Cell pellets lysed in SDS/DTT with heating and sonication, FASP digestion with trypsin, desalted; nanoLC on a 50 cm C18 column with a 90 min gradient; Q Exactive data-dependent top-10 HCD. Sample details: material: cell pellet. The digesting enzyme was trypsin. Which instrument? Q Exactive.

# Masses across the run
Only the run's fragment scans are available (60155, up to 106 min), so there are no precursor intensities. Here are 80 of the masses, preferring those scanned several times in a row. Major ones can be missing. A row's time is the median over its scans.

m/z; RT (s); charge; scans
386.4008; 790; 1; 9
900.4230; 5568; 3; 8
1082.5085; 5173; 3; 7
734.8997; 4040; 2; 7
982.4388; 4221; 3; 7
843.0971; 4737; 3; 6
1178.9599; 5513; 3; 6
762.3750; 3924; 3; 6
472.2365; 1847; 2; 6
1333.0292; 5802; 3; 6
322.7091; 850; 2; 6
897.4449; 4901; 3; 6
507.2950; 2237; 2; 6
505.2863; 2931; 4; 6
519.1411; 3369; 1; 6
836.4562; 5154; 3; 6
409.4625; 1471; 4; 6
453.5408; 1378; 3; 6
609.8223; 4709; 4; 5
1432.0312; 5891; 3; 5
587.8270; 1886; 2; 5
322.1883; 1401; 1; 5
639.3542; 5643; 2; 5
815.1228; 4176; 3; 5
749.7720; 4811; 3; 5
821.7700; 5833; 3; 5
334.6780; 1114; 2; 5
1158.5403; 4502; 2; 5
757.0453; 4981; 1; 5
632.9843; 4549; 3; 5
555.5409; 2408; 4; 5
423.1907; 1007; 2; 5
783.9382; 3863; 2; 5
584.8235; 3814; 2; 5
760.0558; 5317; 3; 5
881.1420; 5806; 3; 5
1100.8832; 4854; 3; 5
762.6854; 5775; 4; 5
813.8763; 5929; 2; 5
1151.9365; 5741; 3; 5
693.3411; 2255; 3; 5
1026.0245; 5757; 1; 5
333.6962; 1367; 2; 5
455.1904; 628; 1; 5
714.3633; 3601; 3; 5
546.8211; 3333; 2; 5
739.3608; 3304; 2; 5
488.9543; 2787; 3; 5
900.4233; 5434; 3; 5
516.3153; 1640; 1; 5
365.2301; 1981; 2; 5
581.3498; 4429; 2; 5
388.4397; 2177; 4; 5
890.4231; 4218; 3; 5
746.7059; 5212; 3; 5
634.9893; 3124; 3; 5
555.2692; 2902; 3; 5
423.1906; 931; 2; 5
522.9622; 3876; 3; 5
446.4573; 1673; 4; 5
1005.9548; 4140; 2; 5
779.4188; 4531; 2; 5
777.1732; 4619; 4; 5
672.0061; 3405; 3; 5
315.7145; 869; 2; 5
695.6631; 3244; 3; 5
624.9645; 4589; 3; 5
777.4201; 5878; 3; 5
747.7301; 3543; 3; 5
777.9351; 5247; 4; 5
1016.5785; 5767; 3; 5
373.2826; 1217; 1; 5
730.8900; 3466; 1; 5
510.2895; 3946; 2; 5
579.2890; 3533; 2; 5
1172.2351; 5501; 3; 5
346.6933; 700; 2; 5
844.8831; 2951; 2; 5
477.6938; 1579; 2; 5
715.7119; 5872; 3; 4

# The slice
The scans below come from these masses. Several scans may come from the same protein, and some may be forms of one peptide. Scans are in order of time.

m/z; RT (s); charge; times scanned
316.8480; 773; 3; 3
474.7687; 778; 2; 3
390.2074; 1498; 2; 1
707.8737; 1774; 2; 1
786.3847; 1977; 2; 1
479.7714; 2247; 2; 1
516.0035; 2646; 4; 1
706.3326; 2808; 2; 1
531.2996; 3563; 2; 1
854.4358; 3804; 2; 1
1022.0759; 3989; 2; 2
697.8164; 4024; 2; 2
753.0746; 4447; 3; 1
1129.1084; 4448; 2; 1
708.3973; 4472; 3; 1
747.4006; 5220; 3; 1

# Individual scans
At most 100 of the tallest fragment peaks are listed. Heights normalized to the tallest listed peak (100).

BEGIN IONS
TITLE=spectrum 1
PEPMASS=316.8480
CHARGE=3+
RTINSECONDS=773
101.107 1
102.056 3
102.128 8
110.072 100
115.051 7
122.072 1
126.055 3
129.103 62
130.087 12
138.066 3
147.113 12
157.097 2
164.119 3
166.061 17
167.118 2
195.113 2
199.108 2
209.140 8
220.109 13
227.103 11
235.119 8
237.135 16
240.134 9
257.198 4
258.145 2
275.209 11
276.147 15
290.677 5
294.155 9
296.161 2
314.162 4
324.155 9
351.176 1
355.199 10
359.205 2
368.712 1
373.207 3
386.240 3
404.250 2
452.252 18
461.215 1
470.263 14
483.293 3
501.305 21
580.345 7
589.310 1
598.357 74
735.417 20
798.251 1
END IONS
Likeliest peptide: GGVHPPEKK
Assignment confidence: 0.99
Peaks accounted for: 110.072 [H immonium]; 598.357 [y5]; 129.103 [y1-H2O]; 501.305 [y4]; 735.417 [y6]; 452.252 [internal-PPEK]; 237.135 [internal-VH]; 130.087 [y1-NH3]; 147.113 [y1]; 275.209 [y2]; 227.103 [internal-PE]; 355.199 [internal-PEK]; 294.155 [internal-GVH]; 240.134 [internal-EK-H2O]; 324.155 [internal-PPE]; 235.119 [internal-HP]; 209.140 [internal-VH-CO]; 115.051 [b2]; 580.345 [y5-H2O]; 290.677 [y5-H2O++]; 257.198 [y2-H2O]; 483.293 [y4-H2O]; 386.240 [y3-H2O]; 102.056 [E immonium]; 199.108 [internal-PE-CO]; 359.205 [y6-H2O++]; 404.250 [y3]; 258.145 [internal-EK]; 167.118 [internal-PP-CO]; 195.113 [internal-PP]; 157.097 [internal-GV]; 461.215 [internal-HPPE]; 101.107 [K immonium]; 351.176 [b4]

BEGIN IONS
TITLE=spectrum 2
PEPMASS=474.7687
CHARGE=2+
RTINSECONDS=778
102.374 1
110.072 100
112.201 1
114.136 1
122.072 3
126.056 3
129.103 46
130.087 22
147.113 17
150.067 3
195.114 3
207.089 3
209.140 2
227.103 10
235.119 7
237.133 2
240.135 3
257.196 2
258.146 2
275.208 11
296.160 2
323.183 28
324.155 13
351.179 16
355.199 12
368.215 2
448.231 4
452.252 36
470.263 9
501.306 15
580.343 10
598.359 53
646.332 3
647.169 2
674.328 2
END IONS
The same neutral mass as scan 1, at another charge and at about the same time. Recurring here: scan 1's b4, y1, y2, y4 and y5.
Likeliest peptide: GGVHPPEKK
Assignment confidence: 0.99
Peaks accounted for: 110.072 [H immonium]; 598.359 [y5]; 129.103 [y1-H2O]; 452.252 [internal-PPEK]; 323.183 [a4]; 130.087 [y1-NH3]; 147.113 [y1]; 351.179 [b4]; 501.306 [y4]; 324.155 [internal-PPE]; 355.199 [internal-PEK]; 275.208 [y2]; 227.103 [internal-PE]; 580.343 [y5-H2O]; 235.119 [internal-HP]; 448.231 [b5]; 195.114 [internal-PP]; 240.135 [internal-EK-H2O]; 646.332 [a7]; 368.215 [y6++]; 674.328 [b7]; 237.133 [internal-VH]; 209.140 [internal-VH-CO]; 257.196 [y2-H2O]; 258.146 [internal-EK]

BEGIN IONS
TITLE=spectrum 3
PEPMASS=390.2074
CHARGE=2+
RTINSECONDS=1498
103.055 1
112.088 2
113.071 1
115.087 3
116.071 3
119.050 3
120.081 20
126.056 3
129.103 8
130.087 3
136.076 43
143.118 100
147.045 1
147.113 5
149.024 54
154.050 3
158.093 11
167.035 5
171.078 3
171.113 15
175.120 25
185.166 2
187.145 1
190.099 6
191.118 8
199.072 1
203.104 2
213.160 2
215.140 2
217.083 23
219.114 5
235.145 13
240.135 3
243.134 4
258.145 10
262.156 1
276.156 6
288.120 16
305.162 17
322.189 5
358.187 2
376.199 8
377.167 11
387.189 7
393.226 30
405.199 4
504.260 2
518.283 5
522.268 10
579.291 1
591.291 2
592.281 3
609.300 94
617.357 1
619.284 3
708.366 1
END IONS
Likeliest peptide: AVSEAFR
Assignment confidence: 0.99
Peaks accounted for: 143.118 [a2]; 609.300 [y5]; 393.226 [y3]; 175.120 [y1]; 217.083 [internal-SE]; 120.081 [F immonium]; 305.162 [y2-NH3]; 288.120 [internal-SEA]; 171.113 [b2]; 158.093 [y1-NH3]; 522.268 [y4]; 258.145 [b3]; 376.199 [y3-NH3]; 191.118 [internal-AF-CO]; 387.189 [b4]; 219.114 [internal-AF]; 322.189 [y2]; 240.135 [b3-H2O]; 112.088 [R-NH3 immonium]; 504.260 [y4-H2O]; 591.291 [y5-H2O]; 708.366 [y6]; 199.072 [internal-SE-H2O]

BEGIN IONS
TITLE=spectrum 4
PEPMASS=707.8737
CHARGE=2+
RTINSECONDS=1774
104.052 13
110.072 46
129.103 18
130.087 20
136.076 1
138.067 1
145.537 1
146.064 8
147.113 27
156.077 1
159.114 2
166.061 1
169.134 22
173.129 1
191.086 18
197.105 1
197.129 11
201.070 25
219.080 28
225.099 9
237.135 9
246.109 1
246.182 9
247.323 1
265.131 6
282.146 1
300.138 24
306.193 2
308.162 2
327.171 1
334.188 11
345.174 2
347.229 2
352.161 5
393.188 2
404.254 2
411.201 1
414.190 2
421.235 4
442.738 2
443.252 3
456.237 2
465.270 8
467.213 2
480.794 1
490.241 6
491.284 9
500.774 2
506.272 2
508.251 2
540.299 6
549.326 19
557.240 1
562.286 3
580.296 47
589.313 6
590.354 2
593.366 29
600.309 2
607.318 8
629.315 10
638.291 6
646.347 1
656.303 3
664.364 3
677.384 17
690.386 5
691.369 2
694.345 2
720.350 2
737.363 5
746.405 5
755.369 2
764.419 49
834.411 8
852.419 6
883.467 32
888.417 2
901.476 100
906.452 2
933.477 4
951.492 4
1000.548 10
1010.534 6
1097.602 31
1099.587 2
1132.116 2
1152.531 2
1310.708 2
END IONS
Likeliest peptide: MSVPVHSSVSGTVK
Assignment confidence: 0.99
Peaks accounted for: 901.476 [y9]; 764.419 [y8]; 110.072 [H immonium]; 883.467 [y9-H2O]; 1097.602 [y11]; 219.080 [b2]; 147.113 [y1]; 201.070 [b2-H2O]; 300.138 [b3-H2O]; 169.134 [internal-VP-CO]; 130.087 [y1-NH3]; 129.103 [y1-H2O]; 191.086 [a2]; 677.384 [y7]; 104.052 [M immonium]; 334.188 [internal-PVH]; 197.129 [internal-VP]; 1000.548 [y10]; 237.135 [internal-VH]; 491.284 [y5]; 246.182 [y2]; 225.099 [internal-HS]; 607.318 [internal-PVHSSV]; 540.299 [y11-H2O++]; 746.405 [y8-H2O]; 508.251 [internal-PVHSS]; 404.254 [y4]; 906.452 [b9-H2O]; 590.354 [y6]; 347.229 [y3]; 500.774 [y10++]; 720.350 [b7-H2O]; 411.201 [internal-VHSS]; 246.109 [internal-SGT]; 197.105 [internal-HS-CO]

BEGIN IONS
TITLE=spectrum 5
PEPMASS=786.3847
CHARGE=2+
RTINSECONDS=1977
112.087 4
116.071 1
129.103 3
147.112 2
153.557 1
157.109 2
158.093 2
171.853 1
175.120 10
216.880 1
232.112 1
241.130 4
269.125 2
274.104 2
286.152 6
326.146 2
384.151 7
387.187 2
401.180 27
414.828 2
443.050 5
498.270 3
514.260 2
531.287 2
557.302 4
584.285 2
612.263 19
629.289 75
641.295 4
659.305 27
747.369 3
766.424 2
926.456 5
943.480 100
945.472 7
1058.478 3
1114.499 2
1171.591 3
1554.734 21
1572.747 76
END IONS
Likeliest peptide: REDIDPVGAC[Carbamidomethyl]VGQR
Assignment confidence: 0.90
Peaks accounted for: 943.480 [y9]; 629.289 [b5]; 401.180 [b3]; 612.263 [b5-NH3]; 175.120 [y1]; 384.151 [b3-NH3]; 286.152 [b2]; 926.456 [y9-NH3]; 112.087 [R-NH3 immonium]; 1171.591 [y11]; 157.109 [y1-H2O]; 269.125 [b2-NH3]; 584.285 [internal-PVGAC[Carbamidomethyl]V]; 158.093 [y1-NH3]; 514.260 [b4]

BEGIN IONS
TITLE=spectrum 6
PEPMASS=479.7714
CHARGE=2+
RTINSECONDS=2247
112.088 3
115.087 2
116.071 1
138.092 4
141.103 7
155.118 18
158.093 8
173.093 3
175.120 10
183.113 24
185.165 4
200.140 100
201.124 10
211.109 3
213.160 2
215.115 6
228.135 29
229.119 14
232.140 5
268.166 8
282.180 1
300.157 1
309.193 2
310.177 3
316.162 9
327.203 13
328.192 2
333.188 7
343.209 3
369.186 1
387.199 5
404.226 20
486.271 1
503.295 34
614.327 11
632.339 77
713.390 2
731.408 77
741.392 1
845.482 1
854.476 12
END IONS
Likeliest peptide: NLVEVATGR
Assignment confidence: 0.99
Peaks accounted for: 200.140 [a2]; 632.339 [y6]; 731.408 [y7]; 503.295 [y5]; 228.135 [b2]; 404.226 [y4]; 229.119 [internal-VE]; 327.203 [b3]; 614.327 [y6-H2O]; 175.120 [y1]; 201.124 [internal-VE-CO]; 316.162 [y3-NH3]; 158.093 [y1-NH3]; 333.188 [y3]; 215.115 [y2-NH3]; 232.140 [y2]; 387.199 [y4-NH3]; 185.165 [internal-LV-CO]; 310.177 [b3-NH3]; 112.088 [R-NH3 immonium]; 173.093 [internal-AT]; 211.109 [b2-NH3]; 309.193 [b3-H2O]; 213.160 [internal-LV]; 713.390 [y7-H2O]; 300.157 [internal-EVA]; 486.271 [y5-NH3]

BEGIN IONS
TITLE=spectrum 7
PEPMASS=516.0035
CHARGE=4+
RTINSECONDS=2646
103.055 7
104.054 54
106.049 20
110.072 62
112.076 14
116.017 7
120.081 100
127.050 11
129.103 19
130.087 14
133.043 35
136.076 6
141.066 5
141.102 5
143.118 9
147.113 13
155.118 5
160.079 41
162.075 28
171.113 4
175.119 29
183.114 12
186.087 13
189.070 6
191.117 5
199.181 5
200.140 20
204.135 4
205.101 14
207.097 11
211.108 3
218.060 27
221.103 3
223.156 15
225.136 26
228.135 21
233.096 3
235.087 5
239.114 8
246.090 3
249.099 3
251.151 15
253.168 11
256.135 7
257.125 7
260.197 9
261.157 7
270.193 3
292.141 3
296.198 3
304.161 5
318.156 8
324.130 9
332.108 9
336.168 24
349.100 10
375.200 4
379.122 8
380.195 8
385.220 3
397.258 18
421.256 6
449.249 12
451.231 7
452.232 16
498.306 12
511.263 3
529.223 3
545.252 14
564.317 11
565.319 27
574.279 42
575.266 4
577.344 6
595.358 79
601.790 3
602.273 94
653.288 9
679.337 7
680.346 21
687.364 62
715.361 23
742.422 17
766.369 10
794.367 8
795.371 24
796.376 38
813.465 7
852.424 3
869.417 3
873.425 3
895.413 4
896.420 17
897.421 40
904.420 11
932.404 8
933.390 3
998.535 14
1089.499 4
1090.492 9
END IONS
Likeliest peptide: IRDC[Carbamidomethyl]GIC[Carbamidomethyl]GMGGAAFPTHIK
Assignment confidence: 0.99
Peaks accounted for: 120.081 [F immonium]; 602.273 [b5]; 595.358 [y5]; 687.364 [a6]; 110.072 [H immonium]; 104.054 [M immonium]; 574.279 [a5]; 133.043 [C(cam) immonium]; 336.168 [internal-PTH]; 715.361 [b6]; 129.103 [y1-H2O]; 397.258 [y3]; 742.422 [y6]; 545.252 [b4]; 998.535 [y10]; 130.087 [y1-NH3]; 186.087 [internal-GGA]; 147.113 [y1]; 498.306 [y4]; 449.249 [internal-PTHI]; 904.420 [a8]; 253.168 [b2-NH3]; 349.100 [internal-C[Carbamidomethyl]GM]; 260.197 [y2]; 318.156 [internal-PTH-H2O]; 932.404 [b8]; 813.465 [y7]; 257.125 [internal-GGAA]; 577.344 [y5-H2O]; 246.090 [internal-GMG]; 385.220 [b3]; 270.193 [b2]

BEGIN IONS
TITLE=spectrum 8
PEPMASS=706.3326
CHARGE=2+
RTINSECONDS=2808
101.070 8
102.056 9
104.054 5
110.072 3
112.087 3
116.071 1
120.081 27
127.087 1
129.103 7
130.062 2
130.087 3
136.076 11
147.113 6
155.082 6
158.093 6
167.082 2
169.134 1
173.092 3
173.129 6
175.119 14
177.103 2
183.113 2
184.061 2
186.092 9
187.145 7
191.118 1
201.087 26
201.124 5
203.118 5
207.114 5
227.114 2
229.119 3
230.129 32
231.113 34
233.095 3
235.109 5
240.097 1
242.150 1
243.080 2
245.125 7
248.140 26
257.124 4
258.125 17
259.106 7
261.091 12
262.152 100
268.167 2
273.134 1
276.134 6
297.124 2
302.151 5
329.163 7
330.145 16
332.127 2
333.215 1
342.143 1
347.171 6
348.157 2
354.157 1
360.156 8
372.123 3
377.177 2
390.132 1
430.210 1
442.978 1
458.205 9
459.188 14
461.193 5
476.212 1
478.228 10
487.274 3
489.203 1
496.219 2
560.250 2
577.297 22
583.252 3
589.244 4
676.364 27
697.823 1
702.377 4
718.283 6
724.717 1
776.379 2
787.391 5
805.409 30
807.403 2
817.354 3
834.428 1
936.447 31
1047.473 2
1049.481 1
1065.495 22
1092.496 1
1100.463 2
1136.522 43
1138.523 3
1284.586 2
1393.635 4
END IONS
Likeliest peptide: QFAEMEVVTDSR
Assignment confidence: 0.99
Peaks accounted for: 262.152 [y2]; 1136.522 [y10]; 936.447 [y8]; 805.409 [y7]; 120.081 [F immonium]; 676.364 [y6]; 248.140 [a2]; 201.087 [internal-AE]; 577.297 [y5]; 1065.495 [y9]; 258.125 [b2-H2O]; 330.145 [b3-NH3]; 459.188 [b4-NH3]; 175.119 [y1]; 261.091 [internal-EM]; 478.228 [y4]; 102.056 [E immonium]; 458.205 [b4-H2O]; 360.156 [y3-NH3]; 101.070 [a1]; 245.125 [y2-NH3]; 329.163 [b3-H2O]; 259.106 [b2-NH3]; 347.171 [b3]; 158.093 [y1-NH3]; 173.129 [internal-VT-CO]; 718.283 [b6-H2O]; 276.134 [b2]; 787.391 [y7-H2O]; 201.124 [internal-VT]; 461.193 [y4-NH3]; 104.054 [M immonium]; 589.244 [b5-H2O]; 233.095 [internal-EM-CO]; 817.354 [b7-H2O]; 112.087 [R-NH3 immonium]; 372.123 [internal-EME-H2O]; 173.092 [internal-AE-CO]; 229.119 [internal-EV]; 243.080 [internal-EM-H2O]; 1047.473 [y9-H2O]; 183.113 [internal-VT-H2O]; 332.127 [internal-AEM]; 377.177 [y3]; 560.250 [y10-NH3++]; 348.157 [internal-FAE]; 390.132 [internal-EME]; 697.823 [precursor-NH3++]; 476.212 [b4]; 489.203 [internal-EMEV]

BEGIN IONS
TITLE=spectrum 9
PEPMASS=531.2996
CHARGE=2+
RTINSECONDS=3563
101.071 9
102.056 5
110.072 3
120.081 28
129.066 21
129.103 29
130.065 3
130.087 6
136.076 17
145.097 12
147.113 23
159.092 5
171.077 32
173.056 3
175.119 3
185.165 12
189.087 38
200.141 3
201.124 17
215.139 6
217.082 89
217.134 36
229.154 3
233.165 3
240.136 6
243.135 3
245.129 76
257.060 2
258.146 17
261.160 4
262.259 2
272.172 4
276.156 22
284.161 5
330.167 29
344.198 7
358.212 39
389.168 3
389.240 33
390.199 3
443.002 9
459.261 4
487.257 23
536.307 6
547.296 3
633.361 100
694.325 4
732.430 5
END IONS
Likeliest peptide: TDLVPFLEK
Assignment confidence: 0.99
Peaks accounted for: 633.361 [y5]; 217.082 [b2]; 245.129 [internal-PF]; 358.212 [internal-PFL]; 189.087 [a2]; 217.134 [internal-PF-CO]; 389.240 [y3]; 129.103 [y1-H2O]; 330.167 [b3]; 120.081 [F immonium]; 147.113 [y1]; 487.257 [internal-PFLE]; 276.156 [y2]; 258.146 [y2-H2O]; 344.198 [internal-VPF]; 130.087 [y1-NH3]; 536.307 [y4]; 215.139 [internal-LE-CO]; 732.430 [y6]; 102.056 [E immonium]; 261.160 [internal-FL]; 243.135 [internal-LE]; 233.165 [internal-FL-CO]

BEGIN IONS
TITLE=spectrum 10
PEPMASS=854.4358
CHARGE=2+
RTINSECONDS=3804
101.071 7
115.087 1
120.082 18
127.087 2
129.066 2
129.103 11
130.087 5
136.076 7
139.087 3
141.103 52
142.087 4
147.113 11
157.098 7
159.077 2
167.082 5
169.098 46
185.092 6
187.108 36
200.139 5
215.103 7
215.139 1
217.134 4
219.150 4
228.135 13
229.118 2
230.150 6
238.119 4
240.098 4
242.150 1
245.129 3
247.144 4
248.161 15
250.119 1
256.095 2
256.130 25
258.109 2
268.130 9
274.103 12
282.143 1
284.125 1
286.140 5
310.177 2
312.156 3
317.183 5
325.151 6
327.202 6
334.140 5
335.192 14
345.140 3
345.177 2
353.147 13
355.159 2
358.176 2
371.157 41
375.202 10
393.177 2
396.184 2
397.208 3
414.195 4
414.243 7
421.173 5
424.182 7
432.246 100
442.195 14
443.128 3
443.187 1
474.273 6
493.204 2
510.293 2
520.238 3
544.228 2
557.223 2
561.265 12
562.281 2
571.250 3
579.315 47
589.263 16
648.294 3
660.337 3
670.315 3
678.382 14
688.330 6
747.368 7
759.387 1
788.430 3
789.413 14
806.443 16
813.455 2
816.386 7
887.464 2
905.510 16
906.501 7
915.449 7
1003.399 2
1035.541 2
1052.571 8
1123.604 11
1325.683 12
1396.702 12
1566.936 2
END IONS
Likeliest peptide: DVPASDAFVQVFPSTK
Assignment confidence: 0.99
Peaks accounted for: 432.246 [y4]; 141.103 [internal-PA-CO]; 579.315 [y5]; 169.098 [internal-PA]; 371.157 [internal-PASD]; 187.108 [a2]; 256.130 [internal-PAS]; 120.082 [F immonium]; 806.443 [y7]; 589.263 [internal-PASDAF]; 905.510 [y8]; 248.161 [y2]; 335.192 [y3]; 442.195 [internal-PASDA]; 678.382 [y6]; 789.413 [y7-NH3]; 228.135 [internal-VQ]; 1325.683 [y12]; 274.103 [internal-ASD]; 1396.702 [y13]; 147.113 [y1]; 129.103 [y1-H2O]; 375.202 [internal-FVQ]; 268.130 [internal-PST-H2O]; 1052.571 [y9]; 157.098 [internal-PS-CO]; 101.071 [Q immonium]; 215.103 [b2]; 185.092 [internal-PS]; 327.202 [internal-VQV]; 230.150 [y2-H2O]; 474.273 [internal-FVQV]; 200.139 [internal-VQ-CO]; 317.183 [y3-H2O]; 421.173 [internal-SDAF]; 334.140 [internal-DAF]; 130.087 [y1-NH3]; 286.140 [internal-PST]; 167.082 [internal-PS-H2O]; 219.150 [internal-FV-CO]; 238.119 [internal-PAS-H2O]; 217.134 [internal-FP-CO]; 247.144 [internal-FV]; 345.140 [internal-ASDA]; 245.129 [internal-FP]; 312.156 [b3]; 788.430 [y7-H2O]; 159.077 [internal-AS]; 256.095 [internal-ASD-H2O]

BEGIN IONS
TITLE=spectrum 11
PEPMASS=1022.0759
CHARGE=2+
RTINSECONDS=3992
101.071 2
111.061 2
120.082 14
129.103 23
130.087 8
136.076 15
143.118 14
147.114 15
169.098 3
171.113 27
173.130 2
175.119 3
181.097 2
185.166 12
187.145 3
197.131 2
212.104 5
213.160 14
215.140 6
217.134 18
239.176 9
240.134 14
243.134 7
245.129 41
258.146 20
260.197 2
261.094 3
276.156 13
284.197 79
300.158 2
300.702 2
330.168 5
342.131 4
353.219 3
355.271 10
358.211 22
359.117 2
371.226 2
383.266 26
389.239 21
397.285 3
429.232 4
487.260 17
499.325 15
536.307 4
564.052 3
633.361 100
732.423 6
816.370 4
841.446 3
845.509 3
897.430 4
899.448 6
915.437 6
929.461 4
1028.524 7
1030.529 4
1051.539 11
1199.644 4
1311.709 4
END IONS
Against scan 9, the neutral mass is about 981.55 Da heavier. The peaks in common include that scan's y1, y2, y3, y4, y5 and y6. Moved by the same mass: that scan's b3 to 1311.709 (b12 here).
Likeliest peptide: GIIVLEDNKTDLVPFLEK
Assignment confidence: 0.99
Peaks accounted for: 633.361 [y5]; 284.197 [b3]; 245.129 [internal-PF]; 171.113 [b2]; 383.266 [b4]; 129.103 [y1-H2O]; 358.211 [internal-PFL]; 389.239 [y3]; 258.146 [y2-H2O]; 217.134 [internal-PF-CO]; 147.114 [y1]; 120.082 [F immonium]; 213.160 [internal-IV]; 143.118 [a2]; 276.156 [y2]; 185.166 [internal-IV-CO]; 355.271 [a4]; 130.087 [y1-NH3]; 243.134 [internal-LE]; 215.140 [internal-LE-CO]; 732.423 [y6]; 330.168 [internal-TDL]; 1311.709 [b12]; 536.307 [y4]; 429.232 [internal-TDLV]; 845.509 [y7]; 371.226 [y3-H2O]

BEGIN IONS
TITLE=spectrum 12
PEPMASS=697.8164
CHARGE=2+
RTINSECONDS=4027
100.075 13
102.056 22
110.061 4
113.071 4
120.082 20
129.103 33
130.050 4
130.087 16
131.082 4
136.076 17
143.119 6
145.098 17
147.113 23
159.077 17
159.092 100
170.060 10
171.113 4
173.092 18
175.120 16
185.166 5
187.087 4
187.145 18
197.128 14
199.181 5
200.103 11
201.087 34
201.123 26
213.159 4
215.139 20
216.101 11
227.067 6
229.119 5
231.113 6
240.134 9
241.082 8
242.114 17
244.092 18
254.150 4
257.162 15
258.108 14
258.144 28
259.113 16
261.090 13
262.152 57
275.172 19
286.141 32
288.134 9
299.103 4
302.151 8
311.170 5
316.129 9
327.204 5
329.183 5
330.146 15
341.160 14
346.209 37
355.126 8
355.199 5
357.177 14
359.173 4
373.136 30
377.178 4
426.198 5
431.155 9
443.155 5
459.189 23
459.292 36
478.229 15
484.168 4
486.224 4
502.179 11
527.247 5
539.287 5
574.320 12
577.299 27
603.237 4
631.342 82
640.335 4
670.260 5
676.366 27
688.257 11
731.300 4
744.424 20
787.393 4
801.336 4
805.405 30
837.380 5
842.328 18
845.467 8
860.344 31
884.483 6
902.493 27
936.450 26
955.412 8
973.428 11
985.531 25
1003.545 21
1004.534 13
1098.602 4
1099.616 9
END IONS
Compared with scan 8, this peptide measures about 17.03 Da lighter. Recurring here: that scan's y1, y2, y3, y4, y5, y6, y7 and y8. Moved by the same mass: scan 8's b3 to 330.146, b4 to 459.189.
Likeliest peptide: [Gln->pyro-Glu]-QFAEMEVVTDSR
Assignment confidence: 0.99
Peaks accounted for: 262.152 [y2]; 805.405 [y7]; 676.366 [y6]; 577.299 [y5]; 936.450 [y8]; 459.189 [b4]; 102.056 [E immonium]; 120.082 [F immonium]; 175.120 [y1]; 330.146 [b3]; 478.229 [y4]; 302.151 [a3]; 231.113 [a2]; 359.173 [y3-H2O]; 787.393 [y7-H2O]; 377.178 [y3]

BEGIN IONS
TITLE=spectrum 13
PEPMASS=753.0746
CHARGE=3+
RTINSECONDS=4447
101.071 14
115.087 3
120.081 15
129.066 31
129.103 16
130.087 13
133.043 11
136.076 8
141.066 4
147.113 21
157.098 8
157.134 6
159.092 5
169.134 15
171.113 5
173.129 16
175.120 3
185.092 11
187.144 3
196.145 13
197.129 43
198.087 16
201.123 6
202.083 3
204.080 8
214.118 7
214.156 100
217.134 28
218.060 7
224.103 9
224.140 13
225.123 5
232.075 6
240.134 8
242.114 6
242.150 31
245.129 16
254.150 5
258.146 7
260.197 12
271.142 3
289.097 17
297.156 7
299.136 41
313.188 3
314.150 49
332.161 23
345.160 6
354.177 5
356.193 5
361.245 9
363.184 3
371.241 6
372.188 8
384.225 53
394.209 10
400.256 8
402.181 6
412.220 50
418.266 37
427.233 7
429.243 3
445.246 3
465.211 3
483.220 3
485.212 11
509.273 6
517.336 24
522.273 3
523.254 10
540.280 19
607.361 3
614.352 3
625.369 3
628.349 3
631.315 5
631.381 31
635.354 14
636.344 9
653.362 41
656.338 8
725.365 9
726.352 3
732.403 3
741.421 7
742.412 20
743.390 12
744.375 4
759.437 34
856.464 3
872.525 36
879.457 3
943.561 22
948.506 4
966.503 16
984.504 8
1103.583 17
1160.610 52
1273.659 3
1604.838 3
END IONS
Likeliest peptide: QIPSGGLPFSIGC[Carbamidomethyl]AIQNVGTLK
Assignment confidence: 0.99
Peaks accounted for: 214.156 [a2]; 1160.610 [y11]; 412.220 [internal-PSGGL]; 314.150 [internal-PFS-H2O]; 299.136 [internal-PSGG]; 653.362 [b7]; 418.266 [y4]; 872.525 [y8]; 759.437 [y7]; 631.381 [y6]; 242.150 [b2]; 217.134 [internal-PF-CO]; 517.336 [y5]; 332.161 [internal-PFS]; 943.561 [y9]; 147.113 [y1]; 742.412 [y7-NH3]; 540.280 [b6]; 1103.583 [y10]; 289.097 [internal-GC[Carbamidomethyl]A]; 245.129 [internal-PF]; 129.103 [y1-H2O]; 966.503 [b10-H2O]; 120.081 [F immonium]; 101.071 [a1]; 635.354 [b7-H2O]; 130.087 [y1-NH3]; 224.140 [b2-H2O]; 260.197 [y2]; 185.092 [internal-PS]; 133.043 [C(cam) immonium]; 523.254 [b6-NH3]; 636.344 [b7-NH3]; 361.245 [y3]; 224.103 [internal-PSG-H2O]; 400.256 [y4-H2O]; 240.134 [internal-SIG-H2O]; 204.080 [internal-C[Carbamidomethyl]A-CO]; 984.504 [b10]; 157.098 [internal-VG]; 372.188 [internal-NVGT]; 218.060 [internal-GC[Carbamidomethyl]]; 214.118 [internal-NV]; 741.421 [y7-H2O]; 427.233 [internal-AIQN]; 258.146 [internal-SIG]; 509.273 [internal-PSGGLP]; 242.114 [internal-PSG]; 201.123 [y4-NH3++]; 232.075 [internal-C[Carbamidomethyl]A]; 345.160 [internal-C[Carbamidomethyl]AI]; 402.181 [internal-IGC[Carbamidomethyl]A]; 225.123 [b2-NH3]; 356.193 [internal-IQN]; 171.113 [internal-GL]; 625.369 [a7]; 628.349 [y12-H2O++]; 732.403 [b8-H2O]; 202.083 [internal-SGG]; 614.352 [y6-NH3]; 313.188 [internal-AIQ]; 1604.838 [y15]; 522.273 [b6-H2O]; 271.142 [internal-NVG]; 445.246 [internal-LPFS]

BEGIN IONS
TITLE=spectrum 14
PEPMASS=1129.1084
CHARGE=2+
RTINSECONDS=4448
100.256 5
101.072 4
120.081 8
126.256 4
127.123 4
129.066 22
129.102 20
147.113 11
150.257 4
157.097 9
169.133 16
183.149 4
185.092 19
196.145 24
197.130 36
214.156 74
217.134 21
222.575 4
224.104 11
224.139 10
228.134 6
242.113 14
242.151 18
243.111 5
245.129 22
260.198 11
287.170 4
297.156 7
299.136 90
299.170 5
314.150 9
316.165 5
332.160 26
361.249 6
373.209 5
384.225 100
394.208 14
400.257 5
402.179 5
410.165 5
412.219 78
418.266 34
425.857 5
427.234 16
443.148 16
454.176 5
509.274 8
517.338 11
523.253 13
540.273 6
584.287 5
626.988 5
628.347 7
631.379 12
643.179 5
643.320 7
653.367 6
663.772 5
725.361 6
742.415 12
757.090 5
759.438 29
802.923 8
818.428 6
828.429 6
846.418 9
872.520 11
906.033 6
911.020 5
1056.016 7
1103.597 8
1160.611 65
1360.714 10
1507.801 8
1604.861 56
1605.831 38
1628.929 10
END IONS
The same neutral mass as scan 13, at another charge and at about the same time. The peaks in common include that scan's y4, y5, y6, y7, y8, y10, y11 and y15.
Likeliest peptide: QIPSGGLPFSIGC[Carbamidomethyl]AIQNVGTLK
Assignment confidence: 0.99
Peaks accounted for: 299.136 [internal-PSGG]; 412.219 [internal-PSGGL]; 214.156 [a2]; 1160.611 [y11]; 1604.861 [y15]; 418.266 [y4]; 759.438 [y7]; 332.160 [internal-PFS]; 129.102 [y1-H2O]; 242.151 [b2]; 427.234 [internal-AIQN]; 242.113 [internal-PSG]; 523.253 [b6-NH3]; 742.415 [y7-NH3]; 631.379 [y6]; 260.198 [y2]; 517.338 [y5]; 872.520 [y8]; 147.113 [y1]; 224.104 [internal-PSG-H2O]; 224.139 [b2-H2O]; 1360.714 [y13]; 314.150 [internal-PFS-H2O]; 1507.801 [y14]; 509.274 [internal-PSGGLP]; 802.923 [y15++]; 120.081 [F immonium]; 1103.597 [y10]; 628.347 [y12-H2O++]; 228.134 [internal-GGL]; 540.273 [b6]; 361.249 [y3]; 653.367 [b7]; 400.257 [y4-H2O]; 402.179 [internal-IGC[Carbamidomethyl]A]; 101.072 [a1]

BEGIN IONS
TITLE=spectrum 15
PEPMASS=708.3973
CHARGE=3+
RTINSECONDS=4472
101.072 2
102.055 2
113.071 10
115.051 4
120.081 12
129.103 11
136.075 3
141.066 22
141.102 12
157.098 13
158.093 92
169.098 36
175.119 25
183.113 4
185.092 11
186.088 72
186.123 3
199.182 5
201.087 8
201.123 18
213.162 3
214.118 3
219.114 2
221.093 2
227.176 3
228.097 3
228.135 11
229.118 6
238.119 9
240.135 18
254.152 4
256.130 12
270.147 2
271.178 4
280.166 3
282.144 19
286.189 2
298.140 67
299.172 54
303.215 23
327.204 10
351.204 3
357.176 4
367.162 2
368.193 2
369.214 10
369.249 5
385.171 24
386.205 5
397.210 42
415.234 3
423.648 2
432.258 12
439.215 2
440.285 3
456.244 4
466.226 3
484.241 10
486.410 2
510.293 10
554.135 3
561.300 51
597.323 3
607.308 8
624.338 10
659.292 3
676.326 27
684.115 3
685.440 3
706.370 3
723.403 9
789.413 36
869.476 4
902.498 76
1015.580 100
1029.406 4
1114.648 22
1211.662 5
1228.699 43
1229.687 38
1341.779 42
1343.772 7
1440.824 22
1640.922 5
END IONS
Likeliest peptide: NALSPAEVLNVIILDEEKR
Assignment confidence: 0.99
Peaks accounted for: 1015.580 [y8]; 158.093 [a2]; 902.498 [y7]; 186.088 [b2]; 298.140 [internal-PAE]; 299.172 [b3]; 561.300 [y4]; 1228.699 [y10]; 397.210 [internal-PAEV]; 1341.779 [y11]; 789.413 [y6]; 169.098 [internal-PA]; 676.326 [y5]; 175.119 [y1]; 385.171 [internal-SPAE]; 303.215 [y2]; 1114.648 [y9]; 282.144 [b3-NH3]; 201.123 [internal-LS]; 157.098 [internal-SP-CO]; 256.130 [internal-SPA]; 141.102 [internal-PA-CO]; 432.258 [y3]; 228.135 [internal-LN]; 185.092 [internal-SP]; 624.338 [internal-PAEVLN]; 510.293 [internal-PAEVL]; 327.204 [internal-VLN]; 369.214 [internal-ALSP]; 238.119 [internal-SPA-H2O]; 201.087 [internal-AE]; 229.118 [internal-EV]; 1211.662 [y10-NH3]; 386.205 [b4]; 1640.922 [y14]; 199.182 [internal-II-CO]; 271.178 [a3]; 183.113 [internal-LS-H2O]; 456.244 [internal-EVLN]; 440.285 [internal-LNVI]; 227.176 [internal-II]; 214.118 [internal-NV]; 186.123 [internal-NV-CO]; 213.162 [internal-VL]; 466.226 [b5-NH3]; 415.234 [y3-NH3]; 368.193 [b4-H2O]; 102.055 [E immonium]; 286.189 [y2-NH3]

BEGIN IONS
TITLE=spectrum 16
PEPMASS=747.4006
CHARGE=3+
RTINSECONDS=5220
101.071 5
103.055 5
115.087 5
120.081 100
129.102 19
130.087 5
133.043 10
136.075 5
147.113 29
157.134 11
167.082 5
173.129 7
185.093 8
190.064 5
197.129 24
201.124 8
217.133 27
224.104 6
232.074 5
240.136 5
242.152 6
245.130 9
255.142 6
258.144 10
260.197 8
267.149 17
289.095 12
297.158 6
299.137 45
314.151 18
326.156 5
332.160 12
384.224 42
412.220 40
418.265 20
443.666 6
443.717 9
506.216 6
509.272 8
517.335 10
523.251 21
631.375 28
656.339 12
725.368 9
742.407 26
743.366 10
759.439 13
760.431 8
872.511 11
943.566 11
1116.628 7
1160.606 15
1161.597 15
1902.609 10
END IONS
Compared with scan 13, the neutral mass is about 17.02 Da lighter. The peaks in common include scan 13's y2, y4, y5, y6, y7, y8, y9 and y11. Moved by the same mass: scan 13's b6 to 523.251.
Likeliest peptide: [Gln->pyro-Glu]-QIPSGGLPFSIGC[Carbamidomethyl]AIQNVGTLK
Assignment confidence: 0.90
Peaks accounted for: 120.081 [F immonium]; 299.137 [internal-PSGG]; 412.220 [internal-PSGGL]; 147.113 [y1]; 631.375 [y6]; 217.133 [internal-PF-CO]; 742.407 [y7-NH3]; 197.129 [a2]; 523.251 [b6]; 418.265 [y4]; 129.102 [y1-H2O]; 314.151 [internal-PFS-H2O]; 1160.606 [y11]; 759.439 [y7]; 332.160 [internal-PFS]; 289.095 [internal-GC[Carbamidomethyl]A]; 872.511 [y8]; 943.566 [y9]; 517.335 [y5]; 133.043 [C(cam) immonium]; 258.144 [internal-SIG]; 245.130 [internal-PF]; 260.197 [y2]; 509.272 [internal-PSGGLP]; 185.093 [internal-PS]; 201.124 [y4-NH3++]; 506.216 [b6-NH3]; 242.152 [internal-IQ]; 232.074 [internal-C[Carbamidomethyl]A]; 240.136 [internal-SIG-H2O]; 101.071 [Q immonium]; 167.082 [internal-PS-H2O]; 130.087 [y1-NH3]

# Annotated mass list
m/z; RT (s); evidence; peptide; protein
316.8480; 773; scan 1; GGVHPPEKK; rnfC
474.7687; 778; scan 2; GGVHPPEKK; rnfC
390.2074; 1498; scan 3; AVSEAFR; rnfC
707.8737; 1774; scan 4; MSVPVHSSVSGTVK; rnfC
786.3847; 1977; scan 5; REDIDPVGAC[Carbamidomethyl]VGQR; nusA
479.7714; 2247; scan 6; NLVEVATGR; rnfC
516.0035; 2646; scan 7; IRDC[Carbamidomethyl]GIC[Carbamidomethyl]GMGGAAFPTHIK; rnfC
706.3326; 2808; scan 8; QFAEMEVVTDSR; nusA
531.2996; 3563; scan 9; TDLVPFLEK; rnfC
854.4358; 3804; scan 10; DVPASDAFVQVFPSTK; rnfC
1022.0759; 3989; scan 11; GIIVLEDNKTDLVPFLEK; rnfC
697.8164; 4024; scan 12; [Gln->pyro-Glu]-QFAEMEVVTDSR; nusA
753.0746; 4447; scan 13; QIPSGGLPFSIGC[Carbamidomethyl]AIQNVGTLK; rnfC
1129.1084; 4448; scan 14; QIPSGGLPFSIGC[Carbamidomethyl]AIQNVGTLK; rnfC
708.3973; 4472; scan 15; NALSPAEVLNVIILDEEKR; nusA
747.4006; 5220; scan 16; [Gln->pyro-Glu]-QIPSGGLPFSIGC[Carbamidomethyl]AIQNVGTLK; rnfC

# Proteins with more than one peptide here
- Scans 1, 2, 3, 4, 6, 7, 9, 10, 11, 13, 14 and 16: 9 peptides of Ion-translocating oxidoreductase complex subunit C (rnfC, A0A0B7GX01, Treponema phagedenis). These scans cover residues 8-32, 68-81, 127-145, 198-215 and 248-285 of its 473 residues.
- Scans 5, 8, 12 and 15: 3 peptides of Transcription termination/antitermination protein NusA (nusA, A0A0B7GWF1, Treponema phagedenis). These scans cover residues 240-253, 284-302 and 342-353 of its 488 residues.